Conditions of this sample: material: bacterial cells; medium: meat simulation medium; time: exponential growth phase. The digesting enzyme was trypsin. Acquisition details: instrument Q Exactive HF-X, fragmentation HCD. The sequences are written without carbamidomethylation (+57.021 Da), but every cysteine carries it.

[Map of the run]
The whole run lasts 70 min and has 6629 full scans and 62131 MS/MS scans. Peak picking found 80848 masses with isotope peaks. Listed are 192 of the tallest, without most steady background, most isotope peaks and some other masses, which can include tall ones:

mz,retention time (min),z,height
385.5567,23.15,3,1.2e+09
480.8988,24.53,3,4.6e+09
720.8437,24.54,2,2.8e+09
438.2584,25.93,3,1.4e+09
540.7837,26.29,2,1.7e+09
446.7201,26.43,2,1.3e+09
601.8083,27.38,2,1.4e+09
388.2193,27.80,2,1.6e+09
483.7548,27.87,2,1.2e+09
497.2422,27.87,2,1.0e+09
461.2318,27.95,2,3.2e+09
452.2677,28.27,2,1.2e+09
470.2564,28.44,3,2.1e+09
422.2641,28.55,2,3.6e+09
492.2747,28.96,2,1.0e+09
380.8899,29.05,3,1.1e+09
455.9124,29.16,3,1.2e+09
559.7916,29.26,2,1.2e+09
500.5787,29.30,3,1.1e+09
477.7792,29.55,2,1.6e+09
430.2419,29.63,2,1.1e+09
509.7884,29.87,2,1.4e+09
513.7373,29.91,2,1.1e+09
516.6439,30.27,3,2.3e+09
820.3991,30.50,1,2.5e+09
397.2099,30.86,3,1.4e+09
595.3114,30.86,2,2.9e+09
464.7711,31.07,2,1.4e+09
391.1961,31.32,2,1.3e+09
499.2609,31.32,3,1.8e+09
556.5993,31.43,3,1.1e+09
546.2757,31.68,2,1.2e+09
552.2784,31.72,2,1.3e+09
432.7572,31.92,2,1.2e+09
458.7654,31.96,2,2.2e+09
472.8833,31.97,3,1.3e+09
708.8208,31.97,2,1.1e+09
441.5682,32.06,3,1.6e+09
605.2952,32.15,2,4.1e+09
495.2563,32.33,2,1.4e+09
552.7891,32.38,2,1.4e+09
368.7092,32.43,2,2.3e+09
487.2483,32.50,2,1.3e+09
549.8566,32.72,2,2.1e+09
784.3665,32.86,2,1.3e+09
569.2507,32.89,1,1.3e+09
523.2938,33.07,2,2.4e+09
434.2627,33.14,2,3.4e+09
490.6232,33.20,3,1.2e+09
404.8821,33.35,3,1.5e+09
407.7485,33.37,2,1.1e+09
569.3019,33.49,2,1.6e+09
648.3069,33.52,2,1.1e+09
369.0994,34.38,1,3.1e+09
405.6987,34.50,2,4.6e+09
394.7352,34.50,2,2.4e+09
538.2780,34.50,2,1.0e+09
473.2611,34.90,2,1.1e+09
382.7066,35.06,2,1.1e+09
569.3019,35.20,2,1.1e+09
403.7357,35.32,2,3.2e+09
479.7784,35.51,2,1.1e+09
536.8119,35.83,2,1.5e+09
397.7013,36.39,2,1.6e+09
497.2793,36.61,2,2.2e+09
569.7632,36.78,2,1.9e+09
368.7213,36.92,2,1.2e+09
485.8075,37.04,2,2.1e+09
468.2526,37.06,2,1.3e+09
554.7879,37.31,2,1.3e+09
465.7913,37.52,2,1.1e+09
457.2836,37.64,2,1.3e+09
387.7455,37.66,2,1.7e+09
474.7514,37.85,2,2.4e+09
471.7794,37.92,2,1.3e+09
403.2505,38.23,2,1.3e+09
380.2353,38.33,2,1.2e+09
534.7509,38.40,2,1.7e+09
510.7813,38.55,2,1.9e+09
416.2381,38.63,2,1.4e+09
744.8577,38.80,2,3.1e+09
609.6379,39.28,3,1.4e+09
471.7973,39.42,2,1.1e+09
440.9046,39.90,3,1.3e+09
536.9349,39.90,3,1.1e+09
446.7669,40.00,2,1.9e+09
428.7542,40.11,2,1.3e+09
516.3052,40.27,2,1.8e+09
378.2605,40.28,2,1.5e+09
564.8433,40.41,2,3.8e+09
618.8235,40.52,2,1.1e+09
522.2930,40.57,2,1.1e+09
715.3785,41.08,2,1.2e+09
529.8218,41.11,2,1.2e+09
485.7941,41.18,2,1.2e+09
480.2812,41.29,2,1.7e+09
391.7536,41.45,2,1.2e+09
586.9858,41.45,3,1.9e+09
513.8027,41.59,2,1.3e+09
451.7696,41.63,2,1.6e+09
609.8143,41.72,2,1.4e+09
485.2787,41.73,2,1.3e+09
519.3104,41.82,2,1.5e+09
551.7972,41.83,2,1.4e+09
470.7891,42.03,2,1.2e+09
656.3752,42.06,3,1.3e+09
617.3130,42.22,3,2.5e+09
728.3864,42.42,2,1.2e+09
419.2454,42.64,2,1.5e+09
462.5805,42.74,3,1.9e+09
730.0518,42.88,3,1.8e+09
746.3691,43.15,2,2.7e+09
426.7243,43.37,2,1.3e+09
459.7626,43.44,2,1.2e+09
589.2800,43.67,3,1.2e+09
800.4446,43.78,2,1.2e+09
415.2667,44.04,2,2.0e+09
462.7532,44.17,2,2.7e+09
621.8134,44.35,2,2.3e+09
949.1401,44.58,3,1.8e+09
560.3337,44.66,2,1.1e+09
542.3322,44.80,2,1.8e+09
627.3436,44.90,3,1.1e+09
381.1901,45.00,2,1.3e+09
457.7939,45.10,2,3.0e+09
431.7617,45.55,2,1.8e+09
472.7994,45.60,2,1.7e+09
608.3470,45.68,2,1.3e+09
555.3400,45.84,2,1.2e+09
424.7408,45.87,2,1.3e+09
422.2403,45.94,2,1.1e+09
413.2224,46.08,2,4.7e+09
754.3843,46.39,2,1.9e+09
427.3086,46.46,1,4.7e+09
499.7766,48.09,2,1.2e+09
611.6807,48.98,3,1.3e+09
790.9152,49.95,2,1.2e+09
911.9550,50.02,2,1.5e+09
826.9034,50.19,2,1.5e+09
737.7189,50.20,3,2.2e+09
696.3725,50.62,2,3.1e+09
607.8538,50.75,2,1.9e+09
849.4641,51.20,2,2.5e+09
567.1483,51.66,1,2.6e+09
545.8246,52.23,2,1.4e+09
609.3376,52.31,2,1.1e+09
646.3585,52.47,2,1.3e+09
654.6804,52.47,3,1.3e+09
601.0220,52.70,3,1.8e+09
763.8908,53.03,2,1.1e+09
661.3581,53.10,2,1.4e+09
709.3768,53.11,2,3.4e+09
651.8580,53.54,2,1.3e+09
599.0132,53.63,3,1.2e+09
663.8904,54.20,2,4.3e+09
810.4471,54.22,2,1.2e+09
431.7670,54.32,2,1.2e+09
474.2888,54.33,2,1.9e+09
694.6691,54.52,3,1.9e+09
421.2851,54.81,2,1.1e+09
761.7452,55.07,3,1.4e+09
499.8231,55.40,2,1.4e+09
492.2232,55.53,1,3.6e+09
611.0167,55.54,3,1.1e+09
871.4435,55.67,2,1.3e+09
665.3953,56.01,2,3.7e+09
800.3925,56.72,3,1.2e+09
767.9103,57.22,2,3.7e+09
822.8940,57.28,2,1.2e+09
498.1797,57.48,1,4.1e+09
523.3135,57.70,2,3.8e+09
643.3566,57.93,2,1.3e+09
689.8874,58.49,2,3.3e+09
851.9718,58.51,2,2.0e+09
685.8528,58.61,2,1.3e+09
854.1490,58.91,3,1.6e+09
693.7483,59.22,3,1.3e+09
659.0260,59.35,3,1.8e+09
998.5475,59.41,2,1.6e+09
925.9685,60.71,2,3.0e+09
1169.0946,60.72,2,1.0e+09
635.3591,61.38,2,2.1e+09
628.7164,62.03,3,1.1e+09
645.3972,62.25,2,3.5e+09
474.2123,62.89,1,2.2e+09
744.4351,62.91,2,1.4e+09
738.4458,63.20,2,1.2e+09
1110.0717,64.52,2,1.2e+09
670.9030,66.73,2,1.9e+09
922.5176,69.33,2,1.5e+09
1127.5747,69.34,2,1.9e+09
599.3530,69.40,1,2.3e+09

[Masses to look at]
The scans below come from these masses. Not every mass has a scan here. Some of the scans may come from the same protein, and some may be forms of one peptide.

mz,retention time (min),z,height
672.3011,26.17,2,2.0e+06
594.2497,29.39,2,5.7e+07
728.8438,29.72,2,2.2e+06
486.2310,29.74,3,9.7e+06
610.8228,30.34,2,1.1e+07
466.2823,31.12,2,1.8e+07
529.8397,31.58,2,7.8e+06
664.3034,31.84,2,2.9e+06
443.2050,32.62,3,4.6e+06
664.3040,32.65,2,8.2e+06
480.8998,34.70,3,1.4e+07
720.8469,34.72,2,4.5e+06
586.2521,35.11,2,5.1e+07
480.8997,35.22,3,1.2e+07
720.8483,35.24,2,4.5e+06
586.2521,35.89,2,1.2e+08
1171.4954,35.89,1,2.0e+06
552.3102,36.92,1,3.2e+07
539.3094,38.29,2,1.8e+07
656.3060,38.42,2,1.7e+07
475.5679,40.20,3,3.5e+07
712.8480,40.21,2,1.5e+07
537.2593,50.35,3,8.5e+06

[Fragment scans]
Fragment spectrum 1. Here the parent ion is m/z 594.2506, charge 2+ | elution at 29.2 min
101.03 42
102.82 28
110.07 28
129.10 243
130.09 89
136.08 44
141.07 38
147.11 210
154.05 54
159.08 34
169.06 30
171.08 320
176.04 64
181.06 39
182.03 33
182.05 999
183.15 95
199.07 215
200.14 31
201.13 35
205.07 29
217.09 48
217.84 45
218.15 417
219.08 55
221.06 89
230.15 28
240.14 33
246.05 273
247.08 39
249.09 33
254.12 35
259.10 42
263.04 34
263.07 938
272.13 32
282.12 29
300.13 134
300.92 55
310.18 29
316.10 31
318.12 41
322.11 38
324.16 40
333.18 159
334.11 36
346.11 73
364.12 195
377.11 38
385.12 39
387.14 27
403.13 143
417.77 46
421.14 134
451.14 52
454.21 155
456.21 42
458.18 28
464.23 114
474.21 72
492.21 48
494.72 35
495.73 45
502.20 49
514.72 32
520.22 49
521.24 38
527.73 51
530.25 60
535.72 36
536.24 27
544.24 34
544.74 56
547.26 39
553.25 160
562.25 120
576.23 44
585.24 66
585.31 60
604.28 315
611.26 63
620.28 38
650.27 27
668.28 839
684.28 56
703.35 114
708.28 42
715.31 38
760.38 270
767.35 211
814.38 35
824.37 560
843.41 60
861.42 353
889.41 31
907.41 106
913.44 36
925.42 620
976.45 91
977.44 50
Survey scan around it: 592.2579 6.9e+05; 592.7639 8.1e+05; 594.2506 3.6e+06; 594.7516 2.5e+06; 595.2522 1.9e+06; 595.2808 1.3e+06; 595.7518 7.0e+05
Interpreted peaks: y1 147.11, y2 218.15, y3 333.18, y4 464.23, y5 611.26, y6 668.28, y7 767.35, y8 824.37, y9 925.42, b2 263.07, b3 364.12, b4 421.14, b5 520.22, y1-H2O 129.10, y1-NH3 130.09, y2-H2O 200.14, y2-NH3 201.13, y5-CH4SO 547.26, y6-CH4SO 604.28, y6-H2O 650.27, y7-CH4SO 703.35, y8-CH4SO 760.38, y9-CH4SO 861.42, y9-H2O 907.41, y9-H2O^2 454.21, y10-H2O^2 527.73, b2-CH4SO 199.07, b3-H2O 346.11, b4-H2O 403.13, b5-H2O 502.20, prec-CH4SO^2 562.25, prec-H2O^2 585.24, internal TG-H2O 141.07, internal TG 159.08, internal GM[+15.9949] 205.07, internal MD-CO 219.08, internal MD 247.08, internal M[+15.9949]T 249.09, internal MDA 318.12, internal GM[+15.9949]MD 451.14
Top candidate: DM[+15.9949]TGVGM[+15.9949]MDAK
Posterior probability: 0.90
Next best: DM[+15.9949]TGVGMM[+15.9949]DAK (prob. 0.05)
Localization is not certain.
From: Elongation factor Ts (tsf, A0AAW9JZS4)

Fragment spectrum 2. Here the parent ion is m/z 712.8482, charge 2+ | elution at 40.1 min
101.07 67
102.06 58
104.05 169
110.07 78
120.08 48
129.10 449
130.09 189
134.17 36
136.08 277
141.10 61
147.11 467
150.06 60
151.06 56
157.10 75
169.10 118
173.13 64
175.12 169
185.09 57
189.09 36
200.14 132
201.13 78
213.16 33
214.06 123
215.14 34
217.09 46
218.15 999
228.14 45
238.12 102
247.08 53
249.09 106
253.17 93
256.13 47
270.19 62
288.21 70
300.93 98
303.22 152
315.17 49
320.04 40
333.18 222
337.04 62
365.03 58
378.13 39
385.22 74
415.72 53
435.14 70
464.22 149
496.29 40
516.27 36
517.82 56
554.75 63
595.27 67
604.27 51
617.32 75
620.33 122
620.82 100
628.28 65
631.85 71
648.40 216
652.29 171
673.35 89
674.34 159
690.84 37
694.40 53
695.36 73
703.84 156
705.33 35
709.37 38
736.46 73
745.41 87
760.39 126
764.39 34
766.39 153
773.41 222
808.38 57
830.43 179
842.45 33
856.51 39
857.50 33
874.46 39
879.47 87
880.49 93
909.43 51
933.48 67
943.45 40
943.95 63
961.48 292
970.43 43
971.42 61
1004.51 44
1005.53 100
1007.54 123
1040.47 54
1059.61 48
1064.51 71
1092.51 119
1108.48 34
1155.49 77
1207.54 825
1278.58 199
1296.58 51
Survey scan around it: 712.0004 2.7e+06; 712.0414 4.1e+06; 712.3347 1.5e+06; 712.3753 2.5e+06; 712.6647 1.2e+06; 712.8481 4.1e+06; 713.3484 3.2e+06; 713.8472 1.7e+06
Compared with scan 1, this peptide measures about 237.20 Da heavier. The peaks in common include that scan's y1, y2, y3 and y4.
Interpreted peaks: y1 147.11, y2 218.15, y3 333.18, y4 464.22, y6 652.29, y8 808.38, y9 909.43, y10 1040.47, y11 1155.49, b2 270.19, b3 385.22, b4 516.27, b5 617.32, b7 773.41, b8 830.43, b8^2 415.72, b9 961.48, b10 1092.51, b11 1207.54, b11^2 604.27, b12 1278.58, y1-H2O 129.10, y1-NH3 130.09, y2-H2O 200.14, y2-NH3 201.13, y3-H2O 315.17, b2-NH3 253.17, b9-H2O 943.45, b11-H2O^2 595.27, a7 745.41, a9 933.48, a10 1064.51, prec-H2O^2 703.84, internal GV 157.10, internal DM 247.08, internal GMMD 435.14, imm(M) 104.05
Top candidate: LRDMTGVGMMDAK
Posterior probability: 0.99
From: Elongation factor Ts (tsf, A0AAW9JZS4)

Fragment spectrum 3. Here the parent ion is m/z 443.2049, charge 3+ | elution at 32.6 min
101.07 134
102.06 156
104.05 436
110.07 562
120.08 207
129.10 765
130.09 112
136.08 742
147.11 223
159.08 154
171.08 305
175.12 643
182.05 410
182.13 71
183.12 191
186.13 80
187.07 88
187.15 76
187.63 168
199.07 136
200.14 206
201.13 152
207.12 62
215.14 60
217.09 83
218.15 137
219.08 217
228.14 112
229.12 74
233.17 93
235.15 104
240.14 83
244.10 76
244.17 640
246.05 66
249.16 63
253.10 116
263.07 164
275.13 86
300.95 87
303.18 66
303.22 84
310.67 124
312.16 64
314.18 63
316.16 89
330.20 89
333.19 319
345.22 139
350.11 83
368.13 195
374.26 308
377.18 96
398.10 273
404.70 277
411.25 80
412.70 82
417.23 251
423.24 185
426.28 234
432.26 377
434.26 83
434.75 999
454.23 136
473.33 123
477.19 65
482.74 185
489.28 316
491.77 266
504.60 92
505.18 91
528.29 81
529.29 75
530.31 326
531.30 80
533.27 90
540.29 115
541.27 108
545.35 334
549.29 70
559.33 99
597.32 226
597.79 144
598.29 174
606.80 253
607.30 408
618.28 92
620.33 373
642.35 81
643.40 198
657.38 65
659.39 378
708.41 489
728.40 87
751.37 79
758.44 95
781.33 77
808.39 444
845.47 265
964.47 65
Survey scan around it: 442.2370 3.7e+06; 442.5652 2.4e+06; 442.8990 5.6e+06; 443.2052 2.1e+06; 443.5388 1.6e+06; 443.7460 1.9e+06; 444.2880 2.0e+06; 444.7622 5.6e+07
Relative to scan 1, the neutral mass is about 140.11 Da heavier. The peaks in common include that scan's b2. Shifted by that mass: scan 1's y5 to 751.37 (y6 here), y6 to 808.39 (y7 here), y8 to 964.47 (y9 here).
Interpreted peaks: y1 175.12, y2 303.22, y3 374.26, y3^2 187.63, y4 489.28, y5 620.33, y5^2 310.67, y6 751.37, y7 808.39, y7^2 404.70, y8^2 454.23, y9 964.47, y9^2 482.74, y10^2 533.27, b2 263.07, b2-CH4SO 199.07, imm(M) 104.05
Top candidate: DM[+15.9949]TGVGMMDAKR
Posterior probability: 0.99
From: Elongation factor Ts (tsf, A0AAW9JZS4)
Another precursor seems to contribute: IDDHHYIVSAR (3+), giving b2 229.12, y3 333.19, y4 432.26, y5 545.35, b5 618.28, y6 708.41, b6 781.33, y7 845.47

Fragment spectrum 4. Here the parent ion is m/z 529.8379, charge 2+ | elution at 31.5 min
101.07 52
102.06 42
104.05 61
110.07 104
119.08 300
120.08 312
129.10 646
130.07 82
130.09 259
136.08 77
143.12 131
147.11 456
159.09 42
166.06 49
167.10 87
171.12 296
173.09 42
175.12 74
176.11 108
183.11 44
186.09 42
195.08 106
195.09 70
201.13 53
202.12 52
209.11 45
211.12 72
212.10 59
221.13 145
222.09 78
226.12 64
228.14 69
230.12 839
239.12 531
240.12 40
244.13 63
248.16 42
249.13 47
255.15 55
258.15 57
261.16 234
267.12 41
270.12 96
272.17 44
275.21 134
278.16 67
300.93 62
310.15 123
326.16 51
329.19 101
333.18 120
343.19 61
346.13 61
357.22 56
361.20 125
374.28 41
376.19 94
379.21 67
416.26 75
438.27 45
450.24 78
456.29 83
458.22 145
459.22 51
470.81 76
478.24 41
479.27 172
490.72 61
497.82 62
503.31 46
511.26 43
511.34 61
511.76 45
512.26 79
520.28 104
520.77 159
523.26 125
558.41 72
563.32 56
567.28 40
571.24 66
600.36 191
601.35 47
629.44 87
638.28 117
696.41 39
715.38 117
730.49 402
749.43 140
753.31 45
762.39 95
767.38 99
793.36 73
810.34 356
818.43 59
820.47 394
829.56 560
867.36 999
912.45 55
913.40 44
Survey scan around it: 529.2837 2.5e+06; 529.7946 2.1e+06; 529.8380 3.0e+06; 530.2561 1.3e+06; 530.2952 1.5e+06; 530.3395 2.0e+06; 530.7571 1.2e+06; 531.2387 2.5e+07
Interpreted peaks: y1 147.11, y2 275.21, y3 374.28, y5 558.41, y6 629.44, y7 730.49, y8 829.56, b2 230.12, b3 329.19, y1-H2O 129.10, y1-NH3 130.09, b2-H2O 212.10, a2 202.12, internal TAA-H2O 226.12, internal TAA 244.13, internal TAAL 357.22, imm(Q) 101.07
Top candidate: TQVTAALVKK
Posterior probability: 0.99
From: Elongation factor Ts (tsf, A0AAW9JZS4)

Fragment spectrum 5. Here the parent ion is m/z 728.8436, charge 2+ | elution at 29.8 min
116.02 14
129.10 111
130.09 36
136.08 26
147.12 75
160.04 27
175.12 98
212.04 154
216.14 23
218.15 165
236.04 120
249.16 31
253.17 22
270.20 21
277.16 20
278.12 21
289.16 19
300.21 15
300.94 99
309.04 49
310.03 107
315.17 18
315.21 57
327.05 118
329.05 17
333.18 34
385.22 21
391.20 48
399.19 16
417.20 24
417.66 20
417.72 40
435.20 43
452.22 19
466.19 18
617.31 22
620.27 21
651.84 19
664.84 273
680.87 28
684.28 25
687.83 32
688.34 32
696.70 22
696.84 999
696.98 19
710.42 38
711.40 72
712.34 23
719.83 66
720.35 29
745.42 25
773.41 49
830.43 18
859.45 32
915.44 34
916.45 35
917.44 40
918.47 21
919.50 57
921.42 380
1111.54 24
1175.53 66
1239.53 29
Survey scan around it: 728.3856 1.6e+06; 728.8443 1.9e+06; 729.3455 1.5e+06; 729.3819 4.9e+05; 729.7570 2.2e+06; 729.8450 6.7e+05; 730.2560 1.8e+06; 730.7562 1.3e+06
Compared with scan 2, this peptide measures about 31.99 Da heavier. The peaks in common include that scan's b2, b3, b5, b7, b8, y1, y2 and y3. Shifted by that mass, divided by the ion's charge: scan 2's b11 to 1239.53, b11^2 to 620.27, y6 to 684.28.
Interpreted peaks: y1 147.12, y2 218.15, y3 333.18, y6 684.28, b2 270.20, b3 385.22, b5 617.31, b7 773.41, b8 830.43, b11 1239.53, b11^2 620.27, y1-H2O 129.10, y1-NH3 130.09, y3-H2O 315.17, b2-NH3 253.17, b11-CH4SO 1175.53, a7 745.42, prec-CH4SO^2 696.84, prec-H2O^2 719.83
Top candidate: LRDMTGVGM[+15.9949]M[+15.9949]DAK
Posterior probability: 0.90
From: Elongation factor Ts (tsf, A0AAW9JZS4)

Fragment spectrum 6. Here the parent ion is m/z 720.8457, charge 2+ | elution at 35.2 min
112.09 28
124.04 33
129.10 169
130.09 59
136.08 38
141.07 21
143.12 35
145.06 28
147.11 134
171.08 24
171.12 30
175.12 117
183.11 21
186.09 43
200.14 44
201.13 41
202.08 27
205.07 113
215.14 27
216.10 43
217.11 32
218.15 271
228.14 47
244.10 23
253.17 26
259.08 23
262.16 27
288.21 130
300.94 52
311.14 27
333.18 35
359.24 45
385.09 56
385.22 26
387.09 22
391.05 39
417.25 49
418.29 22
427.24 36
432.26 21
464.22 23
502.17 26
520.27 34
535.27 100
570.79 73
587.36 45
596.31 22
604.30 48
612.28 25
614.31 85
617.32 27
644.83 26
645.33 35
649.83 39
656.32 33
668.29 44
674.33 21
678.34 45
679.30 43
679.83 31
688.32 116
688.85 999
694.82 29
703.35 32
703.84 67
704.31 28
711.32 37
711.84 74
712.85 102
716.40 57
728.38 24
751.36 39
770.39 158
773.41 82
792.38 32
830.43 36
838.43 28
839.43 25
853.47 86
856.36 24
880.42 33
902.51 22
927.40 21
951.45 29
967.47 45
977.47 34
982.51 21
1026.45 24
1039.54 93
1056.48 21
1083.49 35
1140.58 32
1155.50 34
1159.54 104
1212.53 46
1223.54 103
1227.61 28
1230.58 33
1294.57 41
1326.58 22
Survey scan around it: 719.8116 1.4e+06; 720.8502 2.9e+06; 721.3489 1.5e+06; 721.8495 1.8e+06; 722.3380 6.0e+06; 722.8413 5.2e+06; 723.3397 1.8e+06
Compared with scan 5, the neutral mass is about 16.00 Da lighter. The peaks in common include that scan's b3, b5, b7, b8, y1, y2 and y3. Moved by the same mass, divided by the ion's charge: scan 5's b11 to 1223.54, b11^2 to 612.28, y6 to 668.29.
Interpreted peaks: y1 147.11, y2 218.15, y3 333.18, y4 464.22, y6 668.29, y10 1056.48, b3 385.22, b5 617.32, b6 674.33, b7 773.41, b8 830.43, b9 977.47, b11 1223.54, b11^2 612.28, b12 1294.57, y1-H2O 129.10, y1-NH3 130.09, y2-H2O 200.14, y2-NH3 201.13, b2-NH3 253.17, b11-CH4SO 1159.54, b12-CH4SO 1230.58, prec-CH4SO^2 688.85, prec-H2O^2 711.84, imm(R-NH3) 112.09
Top candidate: LRDMTGVGM[+15.9949]MDAK
Posterior probability: 0.99
From: Elongation factor Ts (tsf, A0AAW9JZS4)

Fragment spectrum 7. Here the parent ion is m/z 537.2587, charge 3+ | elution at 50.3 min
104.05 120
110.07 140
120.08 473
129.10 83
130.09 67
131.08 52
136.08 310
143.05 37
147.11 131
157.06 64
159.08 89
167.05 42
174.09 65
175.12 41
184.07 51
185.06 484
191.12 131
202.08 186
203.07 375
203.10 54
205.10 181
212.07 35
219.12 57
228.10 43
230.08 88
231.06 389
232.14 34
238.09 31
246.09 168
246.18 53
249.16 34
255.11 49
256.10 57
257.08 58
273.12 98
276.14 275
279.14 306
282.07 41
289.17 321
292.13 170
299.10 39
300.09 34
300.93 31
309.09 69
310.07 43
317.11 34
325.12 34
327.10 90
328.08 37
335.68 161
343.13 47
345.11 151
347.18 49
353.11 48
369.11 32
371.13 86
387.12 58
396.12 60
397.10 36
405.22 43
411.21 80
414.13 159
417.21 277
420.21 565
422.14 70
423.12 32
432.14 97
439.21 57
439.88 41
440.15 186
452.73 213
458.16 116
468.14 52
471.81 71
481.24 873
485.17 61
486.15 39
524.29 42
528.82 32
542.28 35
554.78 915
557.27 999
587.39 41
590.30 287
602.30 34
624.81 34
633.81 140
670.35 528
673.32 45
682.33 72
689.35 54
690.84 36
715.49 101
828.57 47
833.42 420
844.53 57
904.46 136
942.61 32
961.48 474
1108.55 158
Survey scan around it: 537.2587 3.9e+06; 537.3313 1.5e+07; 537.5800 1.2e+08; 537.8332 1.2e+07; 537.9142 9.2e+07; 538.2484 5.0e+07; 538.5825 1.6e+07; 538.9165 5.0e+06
Interpreted peaks: y1 175.12, y2 232.14, y3 289.17, y4 420.21, y5 557.27, y5^2 279.14, y6 670.35, y6^2 335.68, y7 833.42, y7^2 417.21, y8 904.46, y8^2 452.73, y9 961.48, y9^2 481.24, y10 1108.55, y10^2 554.78, y11^2 590.30, internal AF-CO 191.12, internal DN-CO 202.08, internal FG 205.10, internal AF 219.12, internal DN 230.08, internal MGG 246.09, internal AFG 276.14, internal GAY 292.13, internal AAFG 347.18, internal GAYL 405.22, imm(M) 104.05, imm(H) 110.07, imm(F) 120.08, imm(Y) 136.08
Top candidate: EDNAAFGAYLHMGGR with an M+1 precursor
Posterior probability: 0.85
From: a variant or close relative of Elongation factor Ts (tsf, A0AAW9JZS4)

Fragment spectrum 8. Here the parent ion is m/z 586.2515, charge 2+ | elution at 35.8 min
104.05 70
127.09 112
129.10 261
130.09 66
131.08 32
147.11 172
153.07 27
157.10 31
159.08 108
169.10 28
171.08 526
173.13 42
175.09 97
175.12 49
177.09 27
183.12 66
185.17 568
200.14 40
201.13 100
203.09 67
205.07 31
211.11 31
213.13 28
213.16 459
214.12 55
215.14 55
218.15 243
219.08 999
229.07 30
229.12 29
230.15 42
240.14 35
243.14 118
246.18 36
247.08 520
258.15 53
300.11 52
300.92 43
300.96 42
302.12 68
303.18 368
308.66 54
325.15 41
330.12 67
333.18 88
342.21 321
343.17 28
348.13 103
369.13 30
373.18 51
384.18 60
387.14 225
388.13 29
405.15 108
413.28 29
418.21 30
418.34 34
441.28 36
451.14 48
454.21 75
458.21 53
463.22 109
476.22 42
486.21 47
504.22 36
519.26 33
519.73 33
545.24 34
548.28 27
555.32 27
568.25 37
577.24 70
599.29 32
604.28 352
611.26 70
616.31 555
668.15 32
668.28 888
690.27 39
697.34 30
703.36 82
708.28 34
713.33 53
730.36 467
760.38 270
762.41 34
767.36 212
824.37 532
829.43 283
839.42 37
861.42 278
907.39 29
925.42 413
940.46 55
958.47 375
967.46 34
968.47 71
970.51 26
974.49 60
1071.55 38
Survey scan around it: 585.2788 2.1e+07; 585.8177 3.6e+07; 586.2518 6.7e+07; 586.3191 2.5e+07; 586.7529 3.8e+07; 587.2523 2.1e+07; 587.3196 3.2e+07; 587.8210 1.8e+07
Relative to scan 1, this peptide measures about 16.00 Da lighter. Recurring here: that scan's y1, y2, y3, y5, y6, y7, y8 and y9. Moved by the same mass: scan 1's b2 to 247.08, b3 to 348.13, b4 to 405.15, b5 to 504.22.
Interpreted peaks: y1 147.11, y2 218.15, y3 333.18, y5 611.26, y6 668.28, y7 767.36, y7^2 384.18, y8 824.37, y9 925.42, y9^2 463.22, b2 247.08, b3 348.13, b4 405.15, b5 504.22, b7 708.28, y1-H2O 129.10, y1-NH3 130.09, y2-H2O 200.14, y2-NH3 201.13, y6-CH4SO 604.28, y7-CH4SO 703.36, y8-CH4SO 760.38, y9-CH4SO 861.42, y9-H2O^2 454.21, y10-H2O^2 519.73, b2-H2O 229.07, b3-H2O 330.12, b4-H2O 387.14, b5-H2O 486.21, b7-H2O 690.27, a2 219.08, a5 476.22, prec-H2O^2 577.24, internal TG-CO 131.08, internal GV 157.10, internal TG 159.08, internal GM[+15.9949] 205.07, internal GVG 214.12, internal TGV-H2O 240.14, internal TGV 258.15, internal GM[+15.9949]MD 451.14, imm(M) 104.05
Top candidate: DMTGVGM[+15.9949]MDAK
Posterior probability: 0.90
Next best: DMTGVGMM[+15.9949]DAK (prob. 0.10)
Localization is not certain.
From: Elongation factor Ts (tsf, A0AAW9JZS4)

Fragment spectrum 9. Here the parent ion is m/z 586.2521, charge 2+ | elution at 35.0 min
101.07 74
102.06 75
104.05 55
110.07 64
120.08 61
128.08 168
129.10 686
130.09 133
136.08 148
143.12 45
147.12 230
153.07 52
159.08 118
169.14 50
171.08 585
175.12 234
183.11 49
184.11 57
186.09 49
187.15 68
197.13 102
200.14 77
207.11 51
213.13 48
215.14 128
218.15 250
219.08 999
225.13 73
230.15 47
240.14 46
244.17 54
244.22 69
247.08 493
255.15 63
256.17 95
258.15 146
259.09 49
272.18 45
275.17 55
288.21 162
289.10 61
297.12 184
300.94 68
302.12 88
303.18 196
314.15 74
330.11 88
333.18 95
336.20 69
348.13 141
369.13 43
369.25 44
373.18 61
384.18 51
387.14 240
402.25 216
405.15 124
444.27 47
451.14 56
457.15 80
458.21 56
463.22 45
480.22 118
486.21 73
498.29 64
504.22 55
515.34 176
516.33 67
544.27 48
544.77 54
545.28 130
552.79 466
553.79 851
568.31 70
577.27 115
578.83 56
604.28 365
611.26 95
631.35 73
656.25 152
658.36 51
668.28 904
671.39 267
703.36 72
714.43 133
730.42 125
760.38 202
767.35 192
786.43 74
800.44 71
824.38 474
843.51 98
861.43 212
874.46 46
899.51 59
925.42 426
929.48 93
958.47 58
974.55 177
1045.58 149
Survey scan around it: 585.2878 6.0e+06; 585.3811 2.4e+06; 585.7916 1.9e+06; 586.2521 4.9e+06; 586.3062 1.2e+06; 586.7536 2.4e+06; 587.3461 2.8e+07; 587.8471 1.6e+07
Same precursor as scan 8. A modification may sit on another residue here, which would move the fragments between the two sites. Recurring here: that scan's y3, y5, y6, y7, y7^2, y8, y9 and y9^2.
Interpreted peaks: y1 147.12, y2 218.15, y3 333.18, y4 480.22, y5 611.26, y6 668.28, y7 767.35, y7^2 384.18, y8 824.38, y9 925.42, y9^2 463.22, b2 247.08, b3 348.13, b4 405.15, b5 504.22, y1-H2O 129.10, y1-NH3 130.09, y2-H2O 200.14, y6-CH4SO 604.28, y7-CH4SO 703.36, y8-CH4SO 760.38, y9-CH4SO 861.43, b3-H2O 330.11, b4-H2O 387.14, b5-H2O 486.21, a2 219.08, internal TGV-H2O 240.14, internal TGV 258.15, internal GMM[+15.9949]D 451.14, imm(M) 104.05
Top candidate: DMTGVGMM[+15.9949]DAK
Posterior probability: 0.90
Next best: DMTGVGM[+15.9949]MDAK (prob. 0.05)
Localization is not certain.
From: Elongation factor Ts (tsf, A0AAW9JZS4)

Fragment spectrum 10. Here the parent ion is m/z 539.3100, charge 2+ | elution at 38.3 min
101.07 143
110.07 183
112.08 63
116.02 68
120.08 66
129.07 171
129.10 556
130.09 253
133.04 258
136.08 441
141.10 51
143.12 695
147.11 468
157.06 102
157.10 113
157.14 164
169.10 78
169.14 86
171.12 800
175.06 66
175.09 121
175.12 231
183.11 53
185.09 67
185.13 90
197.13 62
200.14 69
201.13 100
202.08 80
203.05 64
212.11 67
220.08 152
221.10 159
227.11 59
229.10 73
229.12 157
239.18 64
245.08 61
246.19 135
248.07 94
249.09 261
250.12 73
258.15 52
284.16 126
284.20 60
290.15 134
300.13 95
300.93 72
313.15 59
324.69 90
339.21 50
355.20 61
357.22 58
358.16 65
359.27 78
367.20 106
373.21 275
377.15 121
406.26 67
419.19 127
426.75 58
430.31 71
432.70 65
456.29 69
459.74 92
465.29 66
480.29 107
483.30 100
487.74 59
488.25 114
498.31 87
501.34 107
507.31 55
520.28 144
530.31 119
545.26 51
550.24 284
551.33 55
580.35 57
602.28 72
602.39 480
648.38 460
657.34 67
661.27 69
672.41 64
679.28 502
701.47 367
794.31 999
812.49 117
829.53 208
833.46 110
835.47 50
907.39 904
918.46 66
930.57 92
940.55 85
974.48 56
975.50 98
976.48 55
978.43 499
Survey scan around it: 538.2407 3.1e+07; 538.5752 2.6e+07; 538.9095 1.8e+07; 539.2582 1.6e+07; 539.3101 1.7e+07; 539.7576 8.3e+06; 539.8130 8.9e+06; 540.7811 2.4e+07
Interpreted peaks: y1 147.11, y2 246.19, y3 359.27, y4 430.31, y5 501.34, y6 602.39, y7 701.47, y8 829.53, y9 930.57, b2 249.09, b3 377.15, y1-H2O 129.10, y1-NH3 130.09, y8-NH3 812.49, y8-H2O^2 406.26, b2-CH4SO 185.09, b3-CH4SO 313.15, a2 221.10, prec-CH4SO^2 507.31, prec-H2O^2 530.31, imm(Q) 101.07
Top candidate: M[+15.9949]TQVTAALVK
Posterior probability: 0.99
From: Elongation factor Ts (tsf, A0AAW9JZS4)
Another precursor seems to contribute: VALDEMEDR (2+), giving b2 171.12, y1 175.12, b3 284.20, y2 290.15, y3 419.19, y4 550.24, y5 679.28, y6 794.31, y7 907.39, y8 978.43

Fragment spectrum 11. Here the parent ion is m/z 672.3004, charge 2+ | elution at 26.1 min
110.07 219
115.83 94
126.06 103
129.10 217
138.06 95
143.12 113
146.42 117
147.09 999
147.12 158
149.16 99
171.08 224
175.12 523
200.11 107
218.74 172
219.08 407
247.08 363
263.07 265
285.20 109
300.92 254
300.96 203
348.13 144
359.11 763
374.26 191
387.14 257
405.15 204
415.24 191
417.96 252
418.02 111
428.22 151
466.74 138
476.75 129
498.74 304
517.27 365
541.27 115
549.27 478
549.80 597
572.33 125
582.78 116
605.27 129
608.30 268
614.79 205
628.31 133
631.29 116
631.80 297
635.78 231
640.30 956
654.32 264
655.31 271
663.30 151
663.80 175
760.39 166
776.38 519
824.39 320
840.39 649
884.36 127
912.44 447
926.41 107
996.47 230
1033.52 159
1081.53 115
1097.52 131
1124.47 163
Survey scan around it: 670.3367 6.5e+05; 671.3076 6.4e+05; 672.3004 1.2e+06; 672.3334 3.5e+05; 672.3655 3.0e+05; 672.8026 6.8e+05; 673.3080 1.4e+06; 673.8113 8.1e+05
Relative to scan 9, the neutral mass is about 172.10 Da heavier. Recurring here: that scan's b2, b3 and b4. Shifted by that mass, divided by the ion's charge: that scan's y6 to 840.39 (y7 here), y8 to 996.47 (y9 here), y9 to 1097.52 (y10 here), y9^2 to 549.27 (y10^2 here).
Interpreted peaks: y1 175.12, y3 374.26, y7 840.39, y9 996.47, y9^2 498.74, y10 1097.52, y10^2 549.27, y11^2 614.79, b2 247.08, b3 348.13, b4 405.15, y7-CH4SO 776.38, y9-CH4SO^2 466.74, y10-CH4SO 1033.52, y10-CH4SO^2 517.27, b4-H2O 387.14, a2 219.08, prec-CH4SO^2 640.30, prec-H2O^2 663.30, prec-NH3^2 663.80
Top candidate: DMTGVGM[+15.9949]M[+15.9949]DAKR
Posterior probability: 0.99
From: Elongation factor Ts (tsf, A0AAW9JZS4)

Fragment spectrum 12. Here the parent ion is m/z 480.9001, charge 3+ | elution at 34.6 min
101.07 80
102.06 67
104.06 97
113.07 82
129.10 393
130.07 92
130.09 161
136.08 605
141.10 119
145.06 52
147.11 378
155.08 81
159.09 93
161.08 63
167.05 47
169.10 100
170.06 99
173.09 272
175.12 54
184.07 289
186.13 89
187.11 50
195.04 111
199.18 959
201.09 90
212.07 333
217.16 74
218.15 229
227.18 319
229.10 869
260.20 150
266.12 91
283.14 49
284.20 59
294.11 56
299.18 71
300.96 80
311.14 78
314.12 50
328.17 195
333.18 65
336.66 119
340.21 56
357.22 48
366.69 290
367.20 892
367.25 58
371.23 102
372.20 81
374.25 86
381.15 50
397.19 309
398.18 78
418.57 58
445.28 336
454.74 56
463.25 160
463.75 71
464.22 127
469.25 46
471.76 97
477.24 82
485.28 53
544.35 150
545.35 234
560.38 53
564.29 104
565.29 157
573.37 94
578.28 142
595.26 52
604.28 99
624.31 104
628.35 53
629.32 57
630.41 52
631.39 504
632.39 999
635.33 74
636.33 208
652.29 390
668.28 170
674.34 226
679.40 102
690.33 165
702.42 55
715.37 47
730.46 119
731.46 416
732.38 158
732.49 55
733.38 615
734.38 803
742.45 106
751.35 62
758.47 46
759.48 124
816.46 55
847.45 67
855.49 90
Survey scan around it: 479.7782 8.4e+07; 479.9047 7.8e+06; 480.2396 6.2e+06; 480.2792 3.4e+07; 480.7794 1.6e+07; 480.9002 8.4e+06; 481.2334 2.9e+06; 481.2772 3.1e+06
Same neutral mass as scan 6, in a different charge state. A modification may sit on another residue here, which would move the fragments between the two sites. Recurring here: that scan's y1, y2, y3 and y4.
Interpreted peaks: y1 147.11, y2 218.15, y3 333.18, y4 464.22, y5 595.26, y6 652.29, y7 751.35, b6 690.33, y1-H2O 129.10, y1-NH3 130.09, b6-H2O^2 336.66, imm(M) 104.06
Top candidate: LRDM[+15.9949]TGVGMMDAK
Posterior probability: 0.85
From: Elongation factor Ts (tsf, A0AAW9JZS4)
Another precursor seems to contribute: NNVSVANLK (2+), giving b2 229.10, y2 260.20, b3 328.17, y3 374.25, y4 445.28, y5 544.35, y6 631.39

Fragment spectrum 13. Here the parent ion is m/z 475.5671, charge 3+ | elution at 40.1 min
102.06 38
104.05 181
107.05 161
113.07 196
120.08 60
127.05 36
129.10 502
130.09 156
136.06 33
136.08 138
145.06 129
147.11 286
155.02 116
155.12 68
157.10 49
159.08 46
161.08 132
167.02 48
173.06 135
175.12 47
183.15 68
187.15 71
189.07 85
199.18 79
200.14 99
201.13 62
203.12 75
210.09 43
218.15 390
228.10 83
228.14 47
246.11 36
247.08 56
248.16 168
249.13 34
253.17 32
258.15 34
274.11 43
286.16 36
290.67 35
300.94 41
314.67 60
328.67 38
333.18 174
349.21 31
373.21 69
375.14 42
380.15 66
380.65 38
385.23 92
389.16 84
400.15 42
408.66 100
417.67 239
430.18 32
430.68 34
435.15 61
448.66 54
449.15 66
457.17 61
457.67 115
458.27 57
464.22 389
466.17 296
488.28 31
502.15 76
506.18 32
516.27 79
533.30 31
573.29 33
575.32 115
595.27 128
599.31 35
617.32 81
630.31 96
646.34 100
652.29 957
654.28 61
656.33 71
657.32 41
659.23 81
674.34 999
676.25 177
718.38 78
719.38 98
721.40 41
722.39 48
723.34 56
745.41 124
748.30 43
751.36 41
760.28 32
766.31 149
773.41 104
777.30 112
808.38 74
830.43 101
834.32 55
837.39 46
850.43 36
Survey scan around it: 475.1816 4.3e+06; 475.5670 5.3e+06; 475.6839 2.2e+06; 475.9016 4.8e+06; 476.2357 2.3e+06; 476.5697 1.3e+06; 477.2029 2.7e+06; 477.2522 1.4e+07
The same neutral mass as scan 2, in a different charge state and at about the same time. Recurring here: that scan's b7, b8, y1, y2, y3, y4, y6 and y8.
Interpreted peaks: y1 147.11, y2 218.15, y3 333.18, y4 464.22, y5 595.27, y6 652.29, y7 751.36, y8 808.38, b3 385.23, b4 516.27, b5 617.32, b6 674.34, b7 773.41, b8 830.43, y1-H2O 129.10, y1-NH3 130.09, y2-H2O 200.14, y2-NH3 201.13, b2-NH3 253.17, b5-H2O 599.31, b6-H2O 656.33, b6-H2O^2 328.67, a6 646.34, a7 745.41, internal GV 157.10, internal TG 159.08, internal GM-CO 161.08, internal GM 189.07, internal DM 247.08, internal TGV 258.15, internal GMMD 435.15, imm(M) 104.05
Top candidate: LRDMTGVGMMDAK
Posterior probability: 0.99
From: Elongation factor Ts (tsf, A0AAW9JZS4)

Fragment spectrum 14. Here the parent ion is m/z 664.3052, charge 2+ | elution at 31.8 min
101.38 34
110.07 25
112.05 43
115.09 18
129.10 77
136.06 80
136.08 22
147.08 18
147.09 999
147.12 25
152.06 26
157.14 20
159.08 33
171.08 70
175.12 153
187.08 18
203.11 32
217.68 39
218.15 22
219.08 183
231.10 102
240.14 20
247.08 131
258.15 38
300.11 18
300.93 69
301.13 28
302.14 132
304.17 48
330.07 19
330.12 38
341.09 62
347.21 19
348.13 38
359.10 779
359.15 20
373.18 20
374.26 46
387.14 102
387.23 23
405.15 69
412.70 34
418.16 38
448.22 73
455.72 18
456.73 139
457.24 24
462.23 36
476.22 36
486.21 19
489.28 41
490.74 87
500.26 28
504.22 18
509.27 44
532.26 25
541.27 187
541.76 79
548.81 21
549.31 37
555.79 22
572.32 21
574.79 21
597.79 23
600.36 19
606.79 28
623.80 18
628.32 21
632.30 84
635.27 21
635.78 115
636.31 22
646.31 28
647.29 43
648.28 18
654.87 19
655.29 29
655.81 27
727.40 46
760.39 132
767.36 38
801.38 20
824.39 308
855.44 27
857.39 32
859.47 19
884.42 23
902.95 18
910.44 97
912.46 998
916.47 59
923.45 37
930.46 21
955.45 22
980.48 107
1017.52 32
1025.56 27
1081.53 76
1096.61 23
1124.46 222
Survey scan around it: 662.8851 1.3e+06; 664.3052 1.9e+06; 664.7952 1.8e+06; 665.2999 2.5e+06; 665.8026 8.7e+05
The same neutral mass as scan 3, in a different charge state. A modification may sit on another residue here, which would move the fragments between the two sites. The peaks in common include that scan's y1, y3 and y4.
Interpreted peaks: y1 175.12, y3 374.26, y4 489.28, y6 767.36, y7 824.39, y7^2 412.70, y8 923.45, y8^2 462.23, y9 980.48, y9^2 490.74, y10 1081.53, y10^2 541.27, y11^2 606.79, b2 247.08, b3 348.13, b4 405.15, b5 504.22, y5-CH4SO 572.32, y7-CH4SO 760.39, y10-CH4SO^2 509.27, y10-H2O^2 532.26, y11-CH4SO^2 574.79, y11-H2O^2 597.79, b3-H2O 330.12, b4-H2O 387.14, b5-H2O 486.21, a2 219.08, a5 476.22, prec-CH4SO^2 632.30, internal TGV-H2O 240.14, internal TGV 258.15
Top candidate: DMTGVGMM[+15.9949]DAKR
Posterior probability: 0.65
Next best: DMTGVGM[+15.9949]MDAKR (prob. 0.35)
Localization is not certain.
From: Elongation factor Ts (tsf, A0AAW9JZS4)

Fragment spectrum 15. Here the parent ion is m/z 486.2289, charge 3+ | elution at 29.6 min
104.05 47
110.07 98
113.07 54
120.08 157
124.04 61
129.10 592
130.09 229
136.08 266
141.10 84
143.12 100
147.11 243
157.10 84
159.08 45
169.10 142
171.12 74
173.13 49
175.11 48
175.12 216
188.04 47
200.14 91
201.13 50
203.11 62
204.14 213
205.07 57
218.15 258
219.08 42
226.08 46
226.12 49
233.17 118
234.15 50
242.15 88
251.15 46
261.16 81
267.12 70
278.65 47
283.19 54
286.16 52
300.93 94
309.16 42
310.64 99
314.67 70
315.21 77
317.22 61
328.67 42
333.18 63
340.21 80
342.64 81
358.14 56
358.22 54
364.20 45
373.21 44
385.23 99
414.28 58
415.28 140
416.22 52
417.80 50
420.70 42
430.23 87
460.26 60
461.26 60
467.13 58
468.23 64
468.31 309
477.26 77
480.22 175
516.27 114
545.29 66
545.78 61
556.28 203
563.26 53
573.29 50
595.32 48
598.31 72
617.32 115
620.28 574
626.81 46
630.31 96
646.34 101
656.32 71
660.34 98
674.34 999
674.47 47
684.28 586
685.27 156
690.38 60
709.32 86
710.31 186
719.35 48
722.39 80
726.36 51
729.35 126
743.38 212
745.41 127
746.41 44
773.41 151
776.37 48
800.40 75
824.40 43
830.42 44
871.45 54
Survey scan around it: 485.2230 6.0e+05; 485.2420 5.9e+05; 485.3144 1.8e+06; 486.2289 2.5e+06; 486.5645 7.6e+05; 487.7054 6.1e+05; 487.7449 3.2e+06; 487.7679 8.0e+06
Same neutral mass as scan 5, in a different charge state and at about the same time. Recurring here: that scan's b3, b5, b7, b8, y1, y2, y3 and y6.
Interpreted peaks: y1 147.11, y2 218.15, y3 333.18, y6 684.28, y6^2 342.64, b3 385.23, b4 516.27, b5 617.32, b5^2 309.16, b6 674.34, b7 773.41, b8 830.42, y1-H2O 129.10, y1-NH3 130.09, y2-H2O 200.14, y2-NH3 201.13, y4-CH4SO 416.22, y5-CH4SO 563.26, y6-CH4SO 620.28, y6-CH4SO^2 310.64, y7-CH4SO 719.35, y8-CH4SO 776.37, b6-H2O 656.32, b6-H2O^2 328.67, a6 646.34, a7 745.41, prec-H2O^3 480.22, internal GM[+15.9949]M[+15.9949]D 467.13, imm(M) 104.05
Top candidate: LRDMTGVGM[+15.9949]M[+15.9949]DAK
Posterior probability: 0.90
From: Elongation factor Ts (tsf, A0AAW9JZS4)

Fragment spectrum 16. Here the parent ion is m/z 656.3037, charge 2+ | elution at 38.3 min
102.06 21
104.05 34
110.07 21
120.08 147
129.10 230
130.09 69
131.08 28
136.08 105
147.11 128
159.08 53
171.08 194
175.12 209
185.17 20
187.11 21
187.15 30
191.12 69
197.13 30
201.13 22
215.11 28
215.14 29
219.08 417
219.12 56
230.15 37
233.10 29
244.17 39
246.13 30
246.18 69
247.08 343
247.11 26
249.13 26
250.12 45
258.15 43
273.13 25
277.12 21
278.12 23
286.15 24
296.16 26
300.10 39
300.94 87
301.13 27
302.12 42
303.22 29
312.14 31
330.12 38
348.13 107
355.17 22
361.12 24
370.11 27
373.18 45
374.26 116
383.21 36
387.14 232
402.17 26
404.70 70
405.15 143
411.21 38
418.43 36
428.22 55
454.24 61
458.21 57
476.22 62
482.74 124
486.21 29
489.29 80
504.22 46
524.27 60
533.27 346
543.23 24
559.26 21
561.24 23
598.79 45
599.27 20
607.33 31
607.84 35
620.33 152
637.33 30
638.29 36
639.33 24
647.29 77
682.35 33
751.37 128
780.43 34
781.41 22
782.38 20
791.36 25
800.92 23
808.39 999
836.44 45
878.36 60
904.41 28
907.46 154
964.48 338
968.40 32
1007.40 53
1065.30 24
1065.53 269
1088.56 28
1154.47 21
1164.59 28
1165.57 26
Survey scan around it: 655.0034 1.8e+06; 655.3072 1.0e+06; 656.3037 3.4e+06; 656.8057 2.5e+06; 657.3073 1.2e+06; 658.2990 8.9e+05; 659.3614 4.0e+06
Compared with scan 3, the neutral mass is about 16.00 Da lighter. Recurring here: that scan's y5, y6, y7, y7^2, y8^2, y9, y9^2 and y10^2. Shifted by that mass: scan 3's b2 to 247.08.
Interpreted peaks: y1 175.12, y2 303.22, y3 374.26, y4 489.29, y5 620.33, y6 751.37, y7 808.39, y7^2 404.70, y8 907.46, y8^2 454.24, y9 964.48, y9^2 482.74, y10 1065.53, y10^2 533.27, y11^2 598.79, b2 247.08, b3 348.13, b4 405.15, b5 504.22, b6 561.24, y7-NH3 791.36, y10-H2O^2 524.27, b3-H2O 330.12, b4-H2O 387.14, b5-H2O 486.21, b6-H2O 543.23, a2 219.08, a5 476.22, prec-H2O^2 647.29, internal TG-CO 131.08, internal TG 159.08, internal MT 233.10, internal TGV 258.15, imm(M) 104.05
Top candidate: DMTGVGMMDAKR
Posterior probability: 0.99
From: Elongation factor Ts (tsf, A0AAW9JZS4)

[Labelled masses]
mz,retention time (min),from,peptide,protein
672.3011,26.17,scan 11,DMTGVGM[+15.9949]M[+15.9949]DAKR,tsf
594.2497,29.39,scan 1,DM[+15.9949]TGVGM[+15.9949]MDAK (site uncertain),tsf
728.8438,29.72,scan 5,LRDMTGVGM[+15.9949]M[+15.9949]DAK,tsf
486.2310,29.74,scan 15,LRDMTGVGM[+15.9949]M[+15.9949]DAK,tsf
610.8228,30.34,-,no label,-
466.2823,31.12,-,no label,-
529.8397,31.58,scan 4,TQVTAALVKK,tsf
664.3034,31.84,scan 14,DMTGVGMM[+15.9949]DAKR (site uncertain),tsf
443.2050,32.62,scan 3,DM[+15.9949]TGVGMMDAKR,tsf
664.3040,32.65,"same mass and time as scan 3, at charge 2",DM[+15.9949]TGVGMMDAKR,tsf
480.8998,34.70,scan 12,LRDM[+15.9949]TGVGMMDAK,tsf
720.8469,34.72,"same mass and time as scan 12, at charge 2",LRDM[+15.9949]TGVGMMDAK,tsf
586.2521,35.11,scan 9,DMTGVGMM[+15.9949]DAK (site uncertain),tsf
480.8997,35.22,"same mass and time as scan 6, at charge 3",LRDMTGVGM[+15.9949]MDAK,tsf
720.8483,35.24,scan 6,LRDMTGVGM[+15.9949]MDAK,tsf
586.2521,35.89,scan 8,DMTGVGM[+15.9949]MDAK (site uncertain),tsf
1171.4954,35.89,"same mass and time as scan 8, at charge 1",DMTGVGM[+15.9949]MDAK (site uncertain),tsf
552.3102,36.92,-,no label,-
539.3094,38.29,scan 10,M[+15.9949]TQVTAALVK,tsf
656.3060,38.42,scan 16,DMTGVGMMDAKR,tsf
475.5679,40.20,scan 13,LRDMTGVGMMDAK,tsf
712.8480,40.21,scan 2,LRDMTGVGMMDAK,tsf
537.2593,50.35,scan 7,EDNAAFGAYLHMGGR with an M+1 precursor,a variant or close relative of tsf

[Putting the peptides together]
- Scans 1, 2, 3, 4, 5, 6, 7, 8, 9, 10, 11, 12, 13, 14, 15 and 16: 6 peptides of Elongation factor Ts (tsf, A0AAW9JZS4) or of its close relatives.